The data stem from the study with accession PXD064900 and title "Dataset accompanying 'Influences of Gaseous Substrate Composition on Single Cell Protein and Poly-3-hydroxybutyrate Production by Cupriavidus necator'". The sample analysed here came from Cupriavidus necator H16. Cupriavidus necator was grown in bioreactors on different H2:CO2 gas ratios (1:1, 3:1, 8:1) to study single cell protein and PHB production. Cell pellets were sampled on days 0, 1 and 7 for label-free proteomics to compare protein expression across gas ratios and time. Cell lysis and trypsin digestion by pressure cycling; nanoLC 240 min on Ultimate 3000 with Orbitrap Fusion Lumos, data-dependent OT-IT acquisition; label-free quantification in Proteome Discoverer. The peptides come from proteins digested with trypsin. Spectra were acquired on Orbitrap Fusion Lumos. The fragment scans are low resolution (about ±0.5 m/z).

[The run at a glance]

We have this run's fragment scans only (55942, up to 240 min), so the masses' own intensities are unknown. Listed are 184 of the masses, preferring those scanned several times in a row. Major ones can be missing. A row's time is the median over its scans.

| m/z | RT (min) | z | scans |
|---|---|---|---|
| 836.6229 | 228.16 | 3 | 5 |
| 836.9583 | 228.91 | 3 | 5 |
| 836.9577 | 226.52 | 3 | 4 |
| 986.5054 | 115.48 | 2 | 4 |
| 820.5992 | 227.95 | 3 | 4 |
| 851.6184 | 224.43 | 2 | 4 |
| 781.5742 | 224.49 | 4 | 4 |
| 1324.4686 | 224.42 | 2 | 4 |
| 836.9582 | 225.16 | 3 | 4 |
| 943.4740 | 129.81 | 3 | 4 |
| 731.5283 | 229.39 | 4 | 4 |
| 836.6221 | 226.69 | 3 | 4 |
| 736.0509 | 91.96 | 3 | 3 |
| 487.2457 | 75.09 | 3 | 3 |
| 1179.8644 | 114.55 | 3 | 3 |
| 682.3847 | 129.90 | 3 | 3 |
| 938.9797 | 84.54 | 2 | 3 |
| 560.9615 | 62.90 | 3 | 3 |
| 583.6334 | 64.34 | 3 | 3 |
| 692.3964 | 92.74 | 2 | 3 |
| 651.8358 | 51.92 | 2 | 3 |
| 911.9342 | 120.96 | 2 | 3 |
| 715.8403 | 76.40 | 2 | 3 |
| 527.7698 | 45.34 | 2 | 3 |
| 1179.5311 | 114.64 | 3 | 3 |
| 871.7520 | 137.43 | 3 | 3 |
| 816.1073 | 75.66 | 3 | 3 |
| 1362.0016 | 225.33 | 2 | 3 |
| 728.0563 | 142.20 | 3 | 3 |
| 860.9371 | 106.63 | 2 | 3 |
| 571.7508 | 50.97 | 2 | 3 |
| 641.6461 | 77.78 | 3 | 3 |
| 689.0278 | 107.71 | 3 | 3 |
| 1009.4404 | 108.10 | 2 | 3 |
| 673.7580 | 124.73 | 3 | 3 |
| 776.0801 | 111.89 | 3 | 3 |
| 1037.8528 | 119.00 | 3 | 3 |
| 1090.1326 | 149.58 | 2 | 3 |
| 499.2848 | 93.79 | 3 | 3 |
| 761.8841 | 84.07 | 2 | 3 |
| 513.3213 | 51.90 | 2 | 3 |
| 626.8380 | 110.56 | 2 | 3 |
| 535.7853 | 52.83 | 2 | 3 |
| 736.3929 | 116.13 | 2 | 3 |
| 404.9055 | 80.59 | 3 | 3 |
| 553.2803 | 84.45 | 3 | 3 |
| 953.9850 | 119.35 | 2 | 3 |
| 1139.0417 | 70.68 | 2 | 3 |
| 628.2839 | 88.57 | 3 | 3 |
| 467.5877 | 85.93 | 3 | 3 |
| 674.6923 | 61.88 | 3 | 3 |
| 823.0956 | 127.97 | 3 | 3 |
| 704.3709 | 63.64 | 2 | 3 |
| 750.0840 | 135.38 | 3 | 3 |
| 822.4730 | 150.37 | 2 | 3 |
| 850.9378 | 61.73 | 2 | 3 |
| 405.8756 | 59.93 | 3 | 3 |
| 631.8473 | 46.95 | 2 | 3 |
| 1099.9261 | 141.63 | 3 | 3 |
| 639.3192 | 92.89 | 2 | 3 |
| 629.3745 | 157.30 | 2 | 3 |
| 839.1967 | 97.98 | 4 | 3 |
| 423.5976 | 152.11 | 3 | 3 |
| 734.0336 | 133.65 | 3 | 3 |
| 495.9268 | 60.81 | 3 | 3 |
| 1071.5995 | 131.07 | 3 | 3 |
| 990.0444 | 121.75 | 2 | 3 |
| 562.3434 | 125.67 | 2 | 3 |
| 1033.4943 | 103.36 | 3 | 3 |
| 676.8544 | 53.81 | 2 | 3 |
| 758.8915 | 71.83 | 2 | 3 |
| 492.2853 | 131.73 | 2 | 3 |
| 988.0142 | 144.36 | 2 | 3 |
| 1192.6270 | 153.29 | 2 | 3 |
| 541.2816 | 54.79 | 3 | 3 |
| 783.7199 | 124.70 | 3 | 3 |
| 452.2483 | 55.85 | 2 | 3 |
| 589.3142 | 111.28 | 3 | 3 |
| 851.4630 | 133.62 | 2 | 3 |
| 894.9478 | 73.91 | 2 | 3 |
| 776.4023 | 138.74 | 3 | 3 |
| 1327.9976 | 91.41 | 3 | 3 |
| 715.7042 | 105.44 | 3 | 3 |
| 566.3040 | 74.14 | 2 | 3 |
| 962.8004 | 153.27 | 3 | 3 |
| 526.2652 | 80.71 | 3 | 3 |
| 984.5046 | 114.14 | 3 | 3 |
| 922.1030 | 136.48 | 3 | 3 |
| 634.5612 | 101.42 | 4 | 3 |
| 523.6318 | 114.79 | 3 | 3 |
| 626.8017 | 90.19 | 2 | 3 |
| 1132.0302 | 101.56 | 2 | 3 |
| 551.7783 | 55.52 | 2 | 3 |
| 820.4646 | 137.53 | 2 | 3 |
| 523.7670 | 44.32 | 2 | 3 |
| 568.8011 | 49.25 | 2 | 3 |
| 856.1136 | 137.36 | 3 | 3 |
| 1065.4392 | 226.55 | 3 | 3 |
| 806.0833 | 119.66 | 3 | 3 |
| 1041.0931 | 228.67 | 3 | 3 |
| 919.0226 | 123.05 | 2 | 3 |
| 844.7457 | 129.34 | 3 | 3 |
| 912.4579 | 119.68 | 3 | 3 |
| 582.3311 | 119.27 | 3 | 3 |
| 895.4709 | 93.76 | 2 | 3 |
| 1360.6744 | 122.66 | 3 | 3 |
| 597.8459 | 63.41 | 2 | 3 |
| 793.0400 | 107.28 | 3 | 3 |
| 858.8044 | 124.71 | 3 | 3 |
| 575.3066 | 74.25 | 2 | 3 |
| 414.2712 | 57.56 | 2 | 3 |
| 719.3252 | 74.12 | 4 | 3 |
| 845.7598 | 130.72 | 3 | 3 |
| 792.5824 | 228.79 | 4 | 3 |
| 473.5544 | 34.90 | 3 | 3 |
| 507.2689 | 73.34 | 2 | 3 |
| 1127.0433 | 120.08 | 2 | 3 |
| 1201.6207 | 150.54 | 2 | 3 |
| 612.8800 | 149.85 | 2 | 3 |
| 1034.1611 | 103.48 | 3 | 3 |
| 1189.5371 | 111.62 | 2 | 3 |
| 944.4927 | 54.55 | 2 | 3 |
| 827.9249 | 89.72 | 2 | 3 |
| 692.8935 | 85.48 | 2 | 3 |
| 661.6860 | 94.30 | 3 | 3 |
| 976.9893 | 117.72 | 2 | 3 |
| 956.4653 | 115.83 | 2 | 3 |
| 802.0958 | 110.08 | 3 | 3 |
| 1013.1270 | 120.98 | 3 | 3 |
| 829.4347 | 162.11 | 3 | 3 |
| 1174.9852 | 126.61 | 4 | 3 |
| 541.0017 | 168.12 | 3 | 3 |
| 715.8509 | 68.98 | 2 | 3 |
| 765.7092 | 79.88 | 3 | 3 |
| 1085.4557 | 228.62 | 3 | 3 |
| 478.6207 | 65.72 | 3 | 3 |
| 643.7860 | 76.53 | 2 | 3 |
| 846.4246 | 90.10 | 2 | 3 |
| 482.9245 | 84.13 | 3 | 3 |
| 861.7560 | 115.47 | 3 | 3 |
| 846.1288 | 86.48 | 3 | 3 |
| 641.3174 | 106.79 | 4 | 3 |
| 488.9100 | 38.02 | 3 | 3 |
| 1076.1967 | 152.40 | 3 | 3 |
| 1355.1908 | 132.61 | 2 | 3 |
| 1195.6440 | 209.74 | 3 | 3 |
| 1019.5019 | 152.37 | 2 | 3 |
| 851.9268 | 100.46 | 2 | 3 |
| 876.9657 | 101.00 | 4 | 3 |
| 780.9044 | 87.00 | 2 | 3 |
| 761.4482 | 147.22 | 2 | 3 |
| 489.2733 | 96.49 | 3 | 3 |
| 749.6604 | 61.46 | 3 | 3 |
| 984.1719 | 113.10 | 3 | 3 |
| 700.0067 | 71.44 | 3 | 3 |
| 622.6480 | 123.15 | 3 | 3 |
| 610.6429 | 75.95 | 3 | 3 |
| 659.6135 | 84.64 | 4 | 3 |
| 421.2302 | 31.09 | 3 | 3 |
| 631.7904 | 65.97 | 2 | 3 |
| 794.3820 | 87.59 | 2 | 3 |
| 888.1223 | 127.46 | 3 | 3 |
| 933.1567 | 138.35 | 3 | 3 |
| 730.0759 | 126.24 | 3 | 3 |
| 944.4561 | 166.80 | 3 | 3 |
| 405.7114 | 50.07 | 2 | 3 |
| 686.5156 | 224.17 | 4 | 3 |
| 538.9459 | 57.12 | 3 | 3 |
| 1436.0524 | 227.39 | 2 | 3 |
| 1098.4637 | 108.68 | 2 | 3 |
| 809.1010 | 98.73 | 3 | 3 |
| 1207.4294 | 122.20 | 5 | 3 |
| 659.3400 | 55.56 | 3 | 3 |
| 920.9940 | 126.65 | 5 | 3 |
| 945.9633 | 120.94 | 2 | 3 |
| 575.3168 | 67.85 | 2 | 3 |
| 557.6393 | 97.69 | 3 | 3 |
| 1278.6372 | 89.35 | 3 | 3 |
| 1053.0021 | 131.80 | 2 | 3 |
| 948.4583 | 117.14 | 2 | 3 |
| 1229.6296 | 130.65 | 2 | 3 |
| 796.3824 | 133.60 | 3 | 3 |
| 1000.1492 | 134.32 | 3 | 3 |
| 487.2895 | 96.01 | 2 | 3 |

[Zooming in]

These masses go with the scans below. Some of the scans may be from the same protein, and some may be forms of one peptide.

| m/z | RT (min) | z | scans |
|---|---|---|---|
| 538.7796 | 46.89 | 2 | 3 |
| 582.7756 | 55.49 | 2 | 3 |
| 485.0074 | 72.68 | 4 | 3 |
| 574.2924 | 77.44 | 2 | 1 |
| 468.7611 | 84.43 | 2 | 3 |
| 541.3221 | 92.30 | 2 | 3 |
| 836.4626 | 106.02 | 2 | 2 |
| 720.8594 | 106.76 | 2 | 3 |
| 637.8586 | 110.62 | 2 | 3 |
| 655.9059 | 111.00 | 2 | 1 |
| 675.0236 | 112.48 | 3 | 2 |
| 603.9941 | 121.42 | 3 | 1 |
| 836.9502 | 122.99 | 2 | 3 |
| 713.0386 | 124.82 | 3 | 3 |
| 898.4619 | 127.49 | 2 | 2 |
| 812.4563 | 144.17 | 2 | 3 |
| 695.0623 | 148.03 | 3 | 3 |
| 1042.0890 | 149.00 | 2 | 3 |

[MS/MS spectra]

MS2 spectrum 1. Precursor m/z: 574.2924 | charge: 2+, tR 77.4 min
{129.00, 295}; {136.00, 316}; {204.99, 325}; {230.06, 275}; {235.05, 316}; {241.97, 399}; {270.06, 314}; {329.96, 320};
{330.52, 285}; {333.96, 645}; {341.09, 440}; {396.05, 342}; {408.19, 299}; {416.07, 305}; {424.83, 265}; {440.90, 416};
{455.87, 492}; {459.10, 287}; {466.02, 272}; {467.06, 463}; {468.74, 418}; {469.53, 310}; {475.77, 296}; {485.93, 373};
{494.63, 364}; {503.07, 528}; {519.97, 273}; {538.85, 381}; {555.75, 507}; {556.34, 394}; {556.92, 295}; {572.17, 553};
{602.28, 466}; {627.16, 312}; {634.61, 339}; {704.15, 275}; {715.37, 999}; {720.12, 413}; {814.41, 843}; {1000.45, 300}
Hits:
1. M(ox)GEVIADALGR	0.99
Protein: 4-hydroxy-tetrahydrodipicolinate reductase (dapB, Q0K705)
Interpreted peaks: 204.99 (b2), 333.96 (b3), 408.19 (y8(2+)), 416.07 (y4), 602.28 (y6), 715.37 (y7), 814.41 (y8), 1000.45 (y10)

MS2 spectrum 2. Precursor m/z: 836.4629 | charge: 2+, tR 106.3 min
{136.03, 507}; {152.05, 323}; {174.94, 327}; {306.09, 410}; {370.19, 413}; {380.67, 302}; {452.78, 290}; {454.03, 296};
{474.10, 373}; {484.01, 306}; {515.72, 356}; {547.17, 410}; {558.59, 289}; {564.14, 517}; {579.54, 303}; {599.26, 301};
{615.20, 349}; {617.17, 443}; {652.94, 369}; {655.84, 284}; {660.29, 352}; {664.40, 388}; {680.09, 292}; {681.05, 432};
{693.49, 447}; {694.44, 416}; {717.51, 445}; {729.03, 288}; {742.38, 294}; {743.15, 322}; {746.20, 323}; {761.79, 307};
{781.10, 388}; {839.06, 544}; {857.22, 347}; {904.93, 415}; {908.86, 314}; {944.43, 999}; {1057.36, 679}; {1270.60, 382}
Hits:
1. AAYPVLLSNGNLVGQR	0.90
Protein: Aminopeptidase N (pepN, Q0KCX9)
Interpreted peaks: 136.03 (Imm-Y), 174.94 (y1), 306.09 (b3), 615.20 (b6), 743.15 (y7), 857.22 (y8), 944.43 (y9), 1057.36 (y10)

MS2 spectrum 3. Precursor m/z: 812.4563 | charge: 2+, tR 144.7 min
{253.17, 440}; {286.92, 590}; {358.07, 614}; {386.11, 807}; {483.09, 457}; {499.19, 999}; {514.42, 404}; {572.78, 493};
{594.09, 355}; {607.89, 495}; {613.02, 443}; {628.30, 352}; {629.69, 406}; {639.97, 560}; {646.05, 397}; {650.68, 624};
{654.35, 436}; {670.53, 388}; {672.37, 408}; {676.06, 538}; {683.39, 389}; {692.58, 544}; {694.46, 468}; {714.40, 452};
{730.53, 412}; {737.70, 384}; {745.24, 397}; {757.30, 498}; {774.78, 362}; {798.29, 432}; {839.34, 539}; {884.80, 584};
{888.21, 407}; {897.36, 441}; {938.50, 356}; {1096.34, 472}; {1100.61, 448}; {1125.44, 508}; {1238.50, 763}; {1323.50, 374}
Hits:
1. AGSGLIDLVALDGPLGR	0.40
Protein: Methylmalonyl CoA epimerase (H16_A3551, Q0K5W1), if the peptide is right
Interpreted peaks: 358.07 (a5), 386.11 (b5), 499.19 (y5 or b6), 798.29 (y8), 897.36 (y9), 1125.44 (y11), 1238.50 (y12)

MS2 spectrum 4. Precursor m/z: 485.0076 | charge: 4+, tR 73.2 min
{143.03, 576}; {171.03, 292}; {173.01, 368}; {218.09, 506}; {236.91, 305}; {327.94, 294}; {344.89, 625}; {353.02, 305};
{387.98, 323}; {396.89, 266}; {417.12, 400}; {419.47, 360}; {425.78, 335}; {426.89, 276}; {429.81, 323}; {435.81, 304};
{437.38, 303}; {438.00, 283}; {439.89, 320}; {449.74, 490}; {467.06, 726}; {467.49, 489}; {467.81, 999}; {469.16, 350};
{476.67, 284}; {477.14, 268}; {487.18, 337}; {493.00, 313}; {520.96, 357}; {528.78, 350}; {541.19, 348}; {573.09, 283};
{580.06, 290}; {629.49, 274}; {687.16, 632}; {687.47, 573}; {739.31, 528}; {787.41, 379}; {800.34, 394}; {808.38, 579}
Hits:
1. SGLSNVHPVLIDSERDAK	0.90
Protein: RsmB/NOP family class I SAM-dependent RNA methyltransferase (sun1, Q0K7A5)
Interpreted peaks: 218.09 (y2), 396.89 (b8(2+)), 573.09 (y10(2+))

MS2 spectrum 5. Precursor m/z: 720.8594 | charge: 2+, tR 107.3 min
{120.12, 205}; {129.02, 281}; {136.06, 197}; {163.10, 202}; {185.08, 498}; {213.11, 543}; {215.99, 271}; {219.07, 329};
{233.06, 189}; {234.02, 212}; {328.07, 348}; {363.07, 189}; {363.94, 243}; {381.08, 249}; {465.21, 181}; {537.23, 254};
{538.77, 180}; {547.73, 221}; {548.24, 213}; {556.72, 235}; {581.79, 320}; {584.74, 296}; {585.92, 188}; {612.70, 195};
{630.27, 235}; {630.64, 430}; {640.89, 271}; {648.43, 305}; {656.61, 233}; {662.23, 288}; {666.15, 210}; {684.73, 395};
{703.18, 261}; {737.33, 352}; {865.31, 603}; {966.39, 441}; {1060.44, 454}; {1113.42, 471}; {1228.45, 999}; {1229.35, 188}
Hits:
1. VLDFTQAEQSFR	0.99
Protein: Aminopeptidase N (pepN, Q0KCX9)
Interpreted peaks: 120.12 (Imm-F), 185.08 (a2), 213.11 (b2), 328.07 (b3), 537.23 (y4), 548.24 (a5), 662.23 (y11-18(2+)), 666.15 (y5), 737.33 (y6), 865.31 (y7), 966.39 (y8), 1113.42 (y9), 1228.45 (y10), 1229.35 (y10 isotope)

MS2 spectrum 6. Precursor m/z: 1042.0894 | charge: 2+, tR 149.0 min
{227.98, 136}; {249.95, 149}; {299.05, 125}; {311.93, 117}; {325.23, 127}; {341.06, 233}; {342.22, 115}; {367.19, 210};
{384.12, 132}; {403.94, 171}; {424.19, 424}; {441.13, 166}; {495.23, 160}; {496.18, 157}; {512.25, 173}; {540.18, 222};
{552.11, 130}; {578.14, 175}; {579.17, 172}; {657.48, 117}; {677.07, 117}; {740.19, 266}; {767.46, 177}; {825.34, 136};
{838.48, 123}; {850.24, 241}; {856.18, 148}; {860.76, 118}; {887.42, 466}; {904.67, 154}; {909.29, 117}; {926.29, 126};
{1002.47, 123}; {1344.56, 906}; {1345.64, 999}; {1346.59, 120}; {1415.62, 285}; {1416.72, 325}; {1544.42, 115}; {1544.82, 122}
Hits:
1. VQAGLAQAPVFNPIVGNFLK	0.90
Protein: N-acetyl-gamma-glutamyl-phosphate reductase (argC1, Q0KF49)
Interpreted peaks: 227.98 (b2), 299.05 (b3), 441.13 (a5), 512.25 (a6), 540.18 (b6), 578.14 (y5), 887.42 (y8), 1344.56 (y12), 1415.62 (y13)

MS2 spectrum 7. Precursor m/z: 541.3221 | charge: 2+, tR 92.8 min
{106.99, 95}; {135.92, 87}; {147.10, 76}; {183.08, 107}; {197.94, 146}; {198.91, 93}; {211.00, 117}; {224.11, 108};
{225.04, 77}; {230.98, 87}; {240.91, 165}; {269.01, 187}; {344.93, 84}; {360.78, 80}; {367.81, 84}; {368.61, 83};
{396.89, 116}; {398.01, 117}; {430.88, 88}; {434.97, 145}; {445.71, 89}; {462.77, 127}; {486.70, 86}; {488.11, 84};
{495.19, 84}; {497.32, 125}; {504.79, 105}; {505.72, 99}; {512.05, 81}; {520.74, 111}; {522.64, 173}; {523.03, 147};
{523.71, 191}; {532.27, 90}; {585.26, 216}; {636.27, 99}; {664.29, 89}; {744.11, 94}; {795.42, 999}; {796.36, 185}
Hits:
1. GASAPLPSLLR	0.90
Protein: Aminopeptidase N (pepN, Q0KCX9)
Interpreted peaks: 197.94 (b3-18), 269.01 (b4-18), 488.11 (y4), 497.32 (b6), 532.27 (precursor-18(2+)), 585.26 (y5), 795.42 (y7), 796.36 (y7 isotope)

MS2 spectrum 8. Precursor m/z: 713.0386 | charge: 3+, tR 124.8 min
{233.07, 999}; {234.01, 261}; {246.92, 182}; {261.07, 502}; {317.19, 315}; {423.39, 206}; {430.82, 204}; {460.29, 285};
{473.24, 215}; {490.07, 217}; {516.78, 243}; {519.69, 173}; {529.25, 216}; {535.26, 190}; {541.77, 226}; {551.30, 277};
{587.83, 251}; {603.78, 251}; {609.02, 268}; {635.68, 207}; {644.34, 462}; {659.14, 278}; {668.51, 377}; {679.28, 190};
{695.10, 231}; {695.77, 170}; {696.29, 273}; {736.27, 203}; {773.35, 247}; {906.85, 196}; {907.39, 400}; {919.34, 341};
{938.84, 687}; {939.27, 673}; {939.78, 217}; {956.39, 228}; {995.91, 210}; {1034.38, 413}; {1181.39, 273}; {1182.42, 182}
Hits:
1. FLADKPNGLFDM(ox)QDVLGLK	0.99
Protein: 4-hydroxy-tetrahydrodipicolinate reductase (dapB, Q0K705)
Interpreted peaks: 233.07 (a2), 261.07 (b2), 317.19 (y3), 460.29 (y8(2+)), 529.25 (y5), 644.34 (y6), 919.34 (y8), 938.84 (y17(2+)), 956.39 (b9), 995.91 (b18(2+) or y18(2+)), 1034.38 (y9), 1181.39 (y10), 1182.42 (y10 isotope)

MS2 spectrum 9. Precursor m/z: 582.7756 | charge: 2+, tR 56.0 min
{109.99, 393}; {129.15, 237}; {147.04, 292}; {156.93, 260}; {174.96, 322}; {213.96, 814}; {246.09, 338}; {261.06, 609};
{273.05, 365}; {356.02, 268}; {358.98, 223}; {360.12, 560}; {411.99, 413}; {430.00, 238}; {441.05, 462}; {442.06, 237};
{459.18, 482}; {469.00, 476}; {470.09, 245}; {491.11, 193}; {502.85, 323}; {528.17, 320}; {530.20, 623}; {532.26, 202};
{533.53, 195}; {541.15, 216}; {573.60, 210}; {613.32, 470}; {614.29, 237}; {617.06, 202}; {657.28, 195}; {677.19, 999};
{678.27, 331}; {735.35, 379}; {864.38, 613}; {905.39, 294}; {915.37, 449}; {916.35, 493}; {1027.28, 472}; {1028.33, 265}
Hits:
1. HYEGEQFVR	0.99
Protein: N-acetyl-gamma-glutamyl-phosphate reductase (argC1, Q0KF49)
Interpreted peaks: 174.96 (y1), 273.05 (a2), 430.00 (b3), 532.26 (y4-17), 573.60 (precursor-18(2+)), 678.27 (y5), 735.35 (y6), 864.38 (y7), 1027.28 (y8), 1028.33 (y8 isotope)

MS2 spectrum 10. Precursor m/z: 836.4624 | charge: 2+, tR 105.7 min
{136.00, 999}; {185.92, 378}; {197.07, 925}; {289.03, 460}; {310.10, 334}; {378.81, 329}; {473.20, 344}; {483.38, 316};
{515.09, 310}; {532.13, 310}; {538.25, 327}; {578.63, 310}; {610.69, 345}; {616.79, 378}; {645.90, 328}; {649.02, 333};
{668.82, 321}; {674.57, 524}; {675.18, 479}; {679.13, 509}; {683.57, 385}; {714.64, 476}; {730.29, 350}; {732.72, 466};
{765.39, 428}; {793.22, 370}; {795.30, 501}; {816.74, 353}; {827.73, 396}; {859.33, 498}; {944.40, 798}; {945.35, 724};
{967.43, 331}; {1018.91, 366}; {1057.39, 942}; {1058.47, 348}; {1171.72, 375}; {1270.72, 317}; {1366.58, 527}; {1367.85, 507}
Hits:
1. AAYPVLLSNGNLVGQR	0.90
Protein: Aminopeptidase N (pepN, Q0KCX9)
Interpreted peaks: 136.00 (Imm-Y), 765.39 (y14(2+)), 827.73 (precursor-18(2+)), 944.40 (y9), 1057.39 (y10), 1058.47 (y10 isotope), 1366.58 (y13)

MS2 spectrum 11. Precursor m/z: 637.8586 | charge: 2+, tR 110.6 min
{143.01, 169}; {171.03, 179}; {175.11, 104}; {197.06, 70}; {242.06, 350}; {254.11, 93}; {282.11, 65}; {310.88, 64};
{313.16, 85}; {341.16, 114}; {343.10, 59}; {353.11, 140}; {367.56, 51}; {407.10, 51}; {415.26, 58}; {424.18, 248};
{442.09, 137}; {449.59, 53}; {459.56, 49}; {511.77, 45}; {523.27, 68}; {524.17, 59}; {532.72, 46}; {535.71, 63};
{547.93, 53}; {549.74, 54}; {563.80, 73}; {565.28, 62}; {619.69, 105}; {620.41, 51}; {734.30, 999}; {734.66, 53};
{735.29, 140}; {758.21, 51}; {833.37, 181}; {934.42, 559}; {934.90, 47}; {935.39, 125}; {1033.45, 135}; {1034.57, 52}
Hits:
1. GLAVTVPVFTDR	0.99
Protein: N-acetyl-gamma-glutamyl-phosphate reductase (argC1, Q0KF49)
Interpreted peaks: 143.01 (a2), 171.03 (b2), 175.11 (y1), 242.06 (b3), 313.16 (a4), 341.16 (b4), 367.56 (y6(2+)), 424.18 (b5-18), 442.09 (b5), 523.27 (b6-18), 734.30 (y6), 833.37 (y7), 934.42 (y8), 1033.45 (y9), 1034.57 (y9 isotope)

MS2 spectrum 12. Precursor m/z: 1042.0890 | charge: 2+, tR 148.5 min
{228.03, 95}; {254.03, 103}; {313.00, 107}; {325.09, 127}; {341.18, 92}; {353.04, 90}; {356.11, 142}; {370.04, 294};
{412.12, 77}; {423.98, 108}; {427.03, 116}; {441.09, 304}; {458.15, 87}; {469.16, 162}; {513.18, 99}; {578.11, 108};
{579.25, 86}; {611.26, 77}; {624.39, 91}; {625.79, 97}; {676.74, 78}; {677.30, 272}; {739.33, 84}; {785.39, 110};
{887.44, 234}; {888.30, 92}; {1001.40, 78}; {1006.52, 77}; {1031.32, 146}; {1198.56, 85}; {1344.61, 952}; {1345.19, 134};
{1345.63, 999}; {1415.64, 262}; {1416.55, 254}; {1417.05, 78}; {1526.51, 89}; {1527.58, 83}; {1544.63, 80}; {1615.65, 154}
The same precursor as scan 6. Shared peaks include scan 6's b2, y5, y8, y12 and y13.
Hits:
1. VQAGLAQAPVFNPIVGNFLK	0.99
Protein: N-acetyl-gamma-glutamyl-phosphate reductase (argC1, Q0KF49)
Interpreted peaks: 228.03 (b2), 356.11 (b4), 441.09 (a5), 469.16 (b5), 578.11 (y5), 624.39 (y11(2+)), 677.30 (y6), 739.33 (b8), 887.44 (y8), 888.30 (y8 isotope), 1001.40 (y9), 1344.61 (y12), 1415.64 (y13), 1416.55 (y13 isotope)

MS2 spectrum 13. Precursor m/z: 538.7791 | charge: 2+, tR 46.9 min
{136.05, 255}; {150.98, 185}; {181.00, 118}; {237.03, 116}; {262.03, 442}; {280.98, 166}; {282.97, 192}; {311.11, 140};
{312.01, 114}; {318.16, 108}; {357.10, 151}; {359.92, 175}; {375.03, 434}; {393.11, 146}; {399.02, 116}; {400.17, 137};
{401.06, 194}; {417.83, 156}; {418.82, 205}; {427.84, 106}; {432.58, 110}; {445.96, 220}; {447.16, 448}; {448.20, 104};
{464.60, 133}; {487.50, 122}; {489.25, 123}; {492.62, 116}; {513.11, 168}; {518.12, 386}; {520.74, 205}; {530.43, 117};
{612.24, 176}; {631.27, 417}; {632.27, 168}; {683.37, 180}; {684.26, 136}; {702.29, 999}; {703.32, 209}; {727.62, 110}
Hits:
1. M(ox)NIAIAGASGR	0.99
Protein: 4-hydroxy-tetrahydrodipicolinate reductase (dapB, Q0K705)
Interpreted peaks: 262.03 (b2), 357.10 (b3-18), 375.03 (b3), 447.16 (y5), 448.20 (y5 isotope), 518.12 (y6), 612.24 (b6-18), 631.27 (y7), 632.27 (y7 isotope), 702.29 (y8), 703.32 (y8 isotope)

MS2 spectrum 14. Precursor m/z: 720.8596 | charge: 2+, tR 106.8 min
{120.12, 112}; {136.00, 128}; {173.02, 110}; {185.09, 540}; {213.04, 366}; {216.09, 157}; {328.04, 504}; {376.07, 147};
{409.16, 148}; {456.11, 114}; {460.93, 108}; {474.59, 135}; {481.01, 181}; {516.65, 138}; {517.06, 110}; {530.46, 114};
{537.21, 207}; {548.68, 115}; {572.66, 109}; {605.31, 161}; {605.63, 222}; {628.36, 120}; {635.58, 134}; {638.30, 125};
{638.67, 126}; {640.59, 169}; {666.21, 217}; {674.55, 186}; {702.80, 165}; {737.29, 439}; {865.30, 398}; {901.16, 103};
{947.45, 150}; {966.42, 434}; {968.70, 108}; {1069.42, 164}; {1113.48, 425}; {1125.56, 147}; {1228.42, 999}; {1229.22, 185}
Same precursor as scan 5. Recurring here: that scan's b3, y4, y5, y6, y7, y8, y9 and y10.
Hits:
1. VLDFTQAEQSFR	0.99
Protein: Aminopeptidase N (pepN, Q0KCX9)
Interpreted peaks: 120.12 (Imm-F), 185.09 (a2), 213.04 (b2), 328.04 (b3), 409.16 (y3), 537.21 (y4), 666.21 (y5), 737.29 (y6), 865.30 (y7), 966.42 (y8), 1113.48 (y9), 1228.42 (y10)

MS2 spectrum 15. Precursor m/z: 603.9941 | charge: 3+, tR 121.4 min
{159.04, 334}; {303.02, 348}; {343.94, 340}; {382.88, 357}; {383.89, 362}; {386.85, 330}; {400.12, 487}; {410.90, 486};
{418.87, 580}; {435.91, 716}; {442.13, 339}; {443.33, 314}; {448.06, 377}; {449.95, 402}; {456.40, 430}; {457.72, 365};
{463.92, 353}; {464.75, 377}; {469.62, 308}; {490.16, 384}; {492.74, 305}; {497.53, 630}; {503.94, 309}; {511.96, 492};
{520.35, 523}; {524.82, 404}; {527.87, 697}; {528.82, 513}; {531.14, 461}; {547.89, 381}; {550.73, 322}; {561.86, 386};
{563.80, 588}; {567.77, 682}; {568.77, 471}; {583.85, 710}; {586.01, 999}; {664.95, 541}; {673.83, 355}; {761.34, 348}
Hits: no confident match

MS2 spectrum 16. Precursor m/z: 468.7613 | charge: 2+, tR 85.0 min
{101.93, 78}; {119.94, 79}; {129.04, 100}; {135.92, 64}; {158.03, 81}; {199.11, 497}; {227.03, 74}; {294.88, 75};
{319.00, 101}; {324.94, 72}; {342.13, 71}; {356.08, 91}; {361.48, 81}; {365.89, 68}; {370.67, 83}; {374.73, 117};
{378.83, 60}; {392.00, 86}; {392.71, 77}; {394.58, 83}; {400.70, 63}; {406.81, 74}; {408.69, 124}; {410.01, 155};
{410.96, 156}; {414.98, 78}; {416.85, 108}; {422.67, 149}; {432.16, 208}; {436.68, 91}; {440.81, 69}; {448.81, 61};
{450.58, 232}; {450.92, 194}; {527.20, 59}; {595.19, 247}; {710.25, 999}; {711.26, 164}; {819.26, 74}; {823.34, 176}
Hits:
1. LLDYLSGR	0.99
Protein: N-acetyl-gamma-glutamyl-phosphate reductase (argC1, Q0KF49)
Interpreted peaks: 135.92 (Imm-Y), 158.03 (y1-17), 199.11 (a2), 227.03 (b2), 319.00 (y3), 342.13 (b3), 356.08 (y6(2+)), 432.16 (y4), 595.19 (y5), 710.25 (y6), 711.26 (y6 isotope), 823.34 (y7)

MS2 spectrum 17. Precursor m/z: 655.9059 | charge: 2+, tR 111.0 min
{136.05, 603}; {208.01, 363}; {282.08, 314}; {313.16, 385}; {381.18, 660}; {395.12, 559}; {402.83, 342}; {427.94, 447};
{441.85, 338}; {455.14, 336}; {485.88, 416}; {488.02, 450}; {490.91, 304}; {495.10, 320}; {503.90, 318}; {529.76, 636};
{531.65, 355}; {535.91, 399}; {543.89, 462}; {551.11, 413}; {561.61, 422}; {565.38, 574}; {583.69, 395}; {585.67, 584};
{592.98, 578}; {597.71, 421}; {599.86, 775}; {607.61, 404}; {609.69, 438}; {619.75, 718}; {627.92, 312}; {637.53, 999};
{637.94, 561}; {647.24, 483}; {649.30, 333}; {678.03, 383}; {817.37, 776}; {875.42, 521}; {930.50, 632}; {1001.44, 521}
Hits:
1. VPLALGLTSLQAK	0.90
Protein: O-linked N-acetylglucosamine transferase OGT (H16_A0376, Q0KEP5)
Interpreted peaks: 282.08 (a3), 381.18 (b4), 647.24 (y6), 817.37 (y8), 930.50 (y9), 1001.44 (y10)

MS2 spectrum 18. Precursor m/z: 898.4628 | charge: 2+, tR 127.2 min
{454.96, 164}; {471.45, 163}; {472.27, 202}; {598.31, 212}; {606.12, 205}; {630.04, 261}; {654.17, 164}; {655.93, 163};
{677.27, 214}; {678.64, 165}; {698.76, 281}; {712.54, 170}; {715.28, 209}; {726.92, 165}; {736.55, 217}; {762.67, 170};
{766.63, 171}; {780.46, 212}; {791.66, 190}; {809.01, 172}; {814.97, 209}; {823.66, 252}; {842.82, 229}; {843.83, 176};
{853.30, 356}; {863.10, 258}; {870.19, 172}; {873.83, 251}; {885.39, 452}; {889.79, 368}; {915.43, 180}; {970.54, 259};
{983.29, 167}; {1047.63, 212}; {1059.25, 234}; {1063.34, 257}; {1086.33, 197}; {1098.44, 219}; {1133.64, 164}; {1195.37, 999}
Hits:
1. EVAGDEPGALAALDQALR	0.90
Protein: O-linked N-acetylglucosamine transferase OGT (H16_A0376, Q0KEP5)
Interpreted peaks: 472.27 (b5), 598.31 (y12(2+)), 715.28 (y6), 889.79 (precursor-18(2+)), 970.54 (y9), 1063.34 (b12-18), 1098.44 (y11), 1195.37 (y12)

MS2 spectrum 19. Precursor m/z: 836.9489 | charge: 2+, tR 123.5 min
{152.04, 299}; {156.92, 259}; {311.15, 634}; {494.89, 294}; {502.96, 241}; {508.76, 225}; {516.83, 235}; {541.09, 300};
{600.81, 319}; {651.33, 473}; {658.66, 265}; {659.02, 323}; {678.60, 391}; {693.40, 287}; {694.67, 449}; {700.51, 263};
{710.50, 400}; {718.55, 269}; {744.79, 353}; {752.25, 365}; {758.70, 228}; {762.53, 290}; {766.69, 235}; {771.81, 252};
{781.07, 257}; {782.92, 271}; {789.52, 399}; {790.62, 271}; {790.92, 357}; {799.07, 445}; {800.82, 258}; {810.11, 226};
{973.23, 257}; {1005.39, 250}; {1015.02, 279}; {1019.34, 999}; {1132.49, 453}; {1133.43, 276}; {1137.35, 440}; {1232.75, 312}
Hits: no reliable match

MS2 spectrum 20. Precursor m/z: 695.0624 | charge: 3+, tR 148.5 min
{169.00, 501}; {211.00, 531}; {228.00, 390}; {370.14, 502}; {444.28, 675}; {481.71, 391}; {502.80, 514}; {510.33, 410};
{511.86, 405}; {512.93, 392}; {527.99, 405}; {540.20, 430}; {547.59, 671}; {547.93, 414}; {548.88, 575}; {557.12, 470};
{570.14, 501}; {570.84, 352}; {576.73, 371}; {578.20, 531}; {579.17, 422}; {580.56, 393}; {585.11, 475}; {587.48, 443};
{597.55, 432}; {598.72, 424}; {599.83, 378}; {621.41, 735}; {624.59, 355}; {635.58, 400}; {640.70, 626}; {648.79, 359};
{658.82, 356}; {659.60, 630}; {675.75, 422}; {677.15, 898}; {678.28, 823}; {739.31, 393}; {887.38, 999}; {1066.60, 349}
Same neutral mass as scan 6, at another charge and at about the same time. The peaks in common include that scan's b2, b6, y5 and y8.
Hits:
1. VQAGLAQAPVFNPIVGNFLK	0.90
Protein: N-acetyl-gamma-glutamyl-phosphate reductase (argC1, Q0KF49)
Interpreted peaks: 228.00 (b2), 540.20 (b6), 578.20 (y5), 624.59 (y11(2+)), 677.15 (y6), 739.31 (b8), 887.38 (y8)

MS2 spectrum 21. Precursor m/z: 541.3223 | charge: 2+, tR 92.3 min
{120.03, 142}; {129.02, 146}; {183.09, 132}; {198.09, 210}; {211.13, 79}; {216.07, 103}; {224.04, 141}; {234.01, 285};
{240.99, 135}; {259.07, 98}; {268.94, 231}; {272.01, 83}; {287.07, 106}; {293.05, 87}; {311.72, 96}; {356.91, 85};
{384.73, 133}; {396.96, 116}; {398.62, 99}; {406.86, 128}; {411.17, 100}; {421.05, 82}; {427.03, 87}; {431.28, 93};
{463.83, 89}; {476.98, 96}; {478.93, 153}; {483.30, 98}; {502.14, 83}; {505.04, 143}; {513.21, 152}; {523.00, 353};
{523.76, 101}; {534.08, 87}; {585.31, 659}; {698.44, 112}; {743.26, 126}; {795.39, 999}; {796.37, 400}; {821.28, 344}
Hits:
1. GASAPLPSLLR	0.99
Protein: Aminopeptidase N (pepN, Q0KCX9)
Interpreted peaks: 129.02 (b2), 198.09 (b3-18), 216.07 (b3), 259.07 (a4), 287.07 (b4), 585.31 (y5), 698.44 (y6), 795.39 (y7), 796.37 (y7 isotope)

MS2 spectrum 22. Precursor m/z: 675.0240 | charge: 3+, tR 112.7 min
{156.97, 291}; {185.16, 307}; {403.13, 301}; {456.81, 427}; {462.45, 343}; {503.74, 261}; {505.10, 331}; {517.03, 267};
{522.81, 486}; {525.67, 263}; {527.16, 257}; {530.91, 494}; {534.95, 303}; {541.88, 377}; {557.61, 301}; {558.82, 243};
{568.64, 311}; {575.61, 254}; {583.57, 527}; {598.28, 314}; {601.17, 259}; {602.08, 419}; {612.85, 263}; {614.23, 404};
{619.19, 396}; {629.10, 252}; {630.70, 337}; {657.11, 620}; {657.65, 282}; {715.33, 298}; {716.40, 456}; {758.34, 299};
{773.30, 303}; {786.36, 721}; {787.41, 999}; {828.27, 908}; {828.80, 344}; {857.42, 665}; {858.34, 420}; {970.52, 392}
Compared with scan 18, the neutral mass is about 227.14 Da heavier. The peaks in common include scan 18's y6, y9 and y12(2+).
Hits:
1. AREVAGDEPGALAALDQALR	0.90
Protein: O-linked N-acetylglucosamine transferase OGT (H16_A0376, Q0KEP5)
Interpreted peaks: 156.97 (y1-18), 527.16 (b5 or b11(2+)), 583.57 (b12(2+)), 598.28 (y12(2+)), 619.19 (b13(2+)), 715.33 (y6), 786.36 (y7), 828.27 (b8), 857.42 (y8), 858.34 (y8 isotope), 970.52 (y9)

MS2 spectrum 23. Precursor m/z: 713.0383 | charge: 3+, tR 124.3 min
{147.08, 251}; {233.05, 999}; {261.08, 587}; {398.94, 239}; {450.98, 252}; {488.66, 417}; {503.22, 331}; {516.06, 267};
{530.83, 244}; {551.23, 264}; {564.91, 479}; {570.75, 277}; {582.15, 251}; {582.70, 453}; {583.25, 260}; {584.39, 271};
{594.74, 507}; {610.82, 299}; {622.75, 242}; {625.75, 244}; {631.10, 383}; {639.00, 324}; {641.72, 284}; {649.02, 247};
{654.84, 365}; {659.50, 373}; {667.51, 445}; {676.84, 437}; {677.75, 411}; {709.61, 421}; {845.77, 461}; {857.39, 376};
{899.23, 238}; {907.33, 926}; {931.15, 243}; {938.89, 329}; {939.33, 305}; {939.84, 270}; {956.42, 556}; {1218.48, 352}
Same precursor as scan 8. Shared peaks include that scan's b2, b9 and y17(2+).
Hits:
1. FLADKPNGLFDM(ox)QDVLGLK	0.90
Protein: 4-hydroxy-tetrahydrodipicolinate reductase (dapB, Q0K705)
Interpreted peaks: 147.08 (y1), 233.05 (a2), 261.08 (b2), 582.15 (y10-18(2+)), 676.84 (y12(2+)), 845.77 (y15(2+)), 938.89 (y17(2+)), 956.42 (b9), 1218.48 (b11)

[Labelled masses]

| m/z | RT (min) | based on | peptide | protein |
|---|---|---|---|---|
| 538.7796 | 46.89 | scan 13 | M(ox)NIAIAGASGR | dapB |
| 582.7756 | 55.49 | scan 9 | HYEGEQFVR | argC1 |
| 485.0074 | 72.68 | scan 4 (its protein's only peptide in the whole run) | SGLSNVHPVLIDSERDAK | sun1 (rests on one peptide) |
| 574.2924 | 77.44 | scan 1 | M(ox)GEVIADALGR | dapB |
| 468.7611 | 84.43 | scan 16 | LLDYLSGR | argC1 |
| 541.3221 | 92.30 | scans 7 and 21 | GASAPLPSLLR | pepN |
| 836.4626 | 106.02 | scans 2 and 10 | AAYPVLLSNGNLVGQR | pepN |
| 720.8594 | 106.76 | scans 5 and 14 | VLDFTQAEQSFR | pepN |
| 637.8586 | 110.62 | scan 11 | GLAVTVPVFTDR | argC1 |
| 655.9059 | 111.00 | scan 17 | VPLALGLTSLQAK | O-linked N-acetylglucosamine transferase OGT (Q0KEP5) |
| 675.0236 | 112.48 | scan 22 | AREVAGDEPGALAALDQALR | O-linked N-acetylglucosamine transferase OGT (Q0KEP5) |
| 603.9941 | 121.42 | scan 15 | unknown | - |
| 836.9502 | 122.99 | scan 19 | unknown | - |
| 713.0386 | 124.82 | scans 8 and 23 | FLADKPNGLFDM(ox)QDVLGLK | dapB |
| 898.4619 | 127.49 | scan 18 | EVAGDEPGALAALDQALR | O-linked N-acetylglucosamine transferase OGT (Q0KEP5) |
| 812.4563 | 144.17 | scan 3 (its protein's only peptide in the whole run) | AGSGLIDLVALDGPLGR (only a guess) | Methylmalonyl CoA epimerase (Q0K5W1), if the peptide is right (rests on one peptide) |
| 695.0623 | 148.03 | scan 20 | VQAGLAQAPVFNPIVGNFLK | argC1 |
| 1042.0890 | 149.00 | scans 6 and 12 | VQAGLAQAPVFNPIVGNFLK | argC1 |

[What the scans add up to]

- Scans 1, 8, 13 and 23: 3 peptides of 4-hydroxy-tetrahydrodipicolinate reductase (dapB, Q0K705). These scans cover residues 1-11, 168-178 and 247-265 of its 265 residues.
- Scans 2, 5, 7, 10, 14 and 21: 3 peptides of Aminopeptidase N (pepN, Q0KCX9). These scans cover residues 153-168, 525-536 and 543-553 of its 898 residues.
- Scans 6, 9, 11, 12, 16 and 20: 4 peptides of N-acetyl-gamma-glutamyl-phosphate reductase (argC1, Q0KF49). These scans cover residues 18-25, 187-218 and 235-243 of its 315 residues.
- Scans 17, 18 and 22: 3 peptides of O-linked N-acetylglucosamine transferase OGT (H16_A0376, Q0KEP5). These scans cover residues 256-275 and 350-362 of its 651 residues.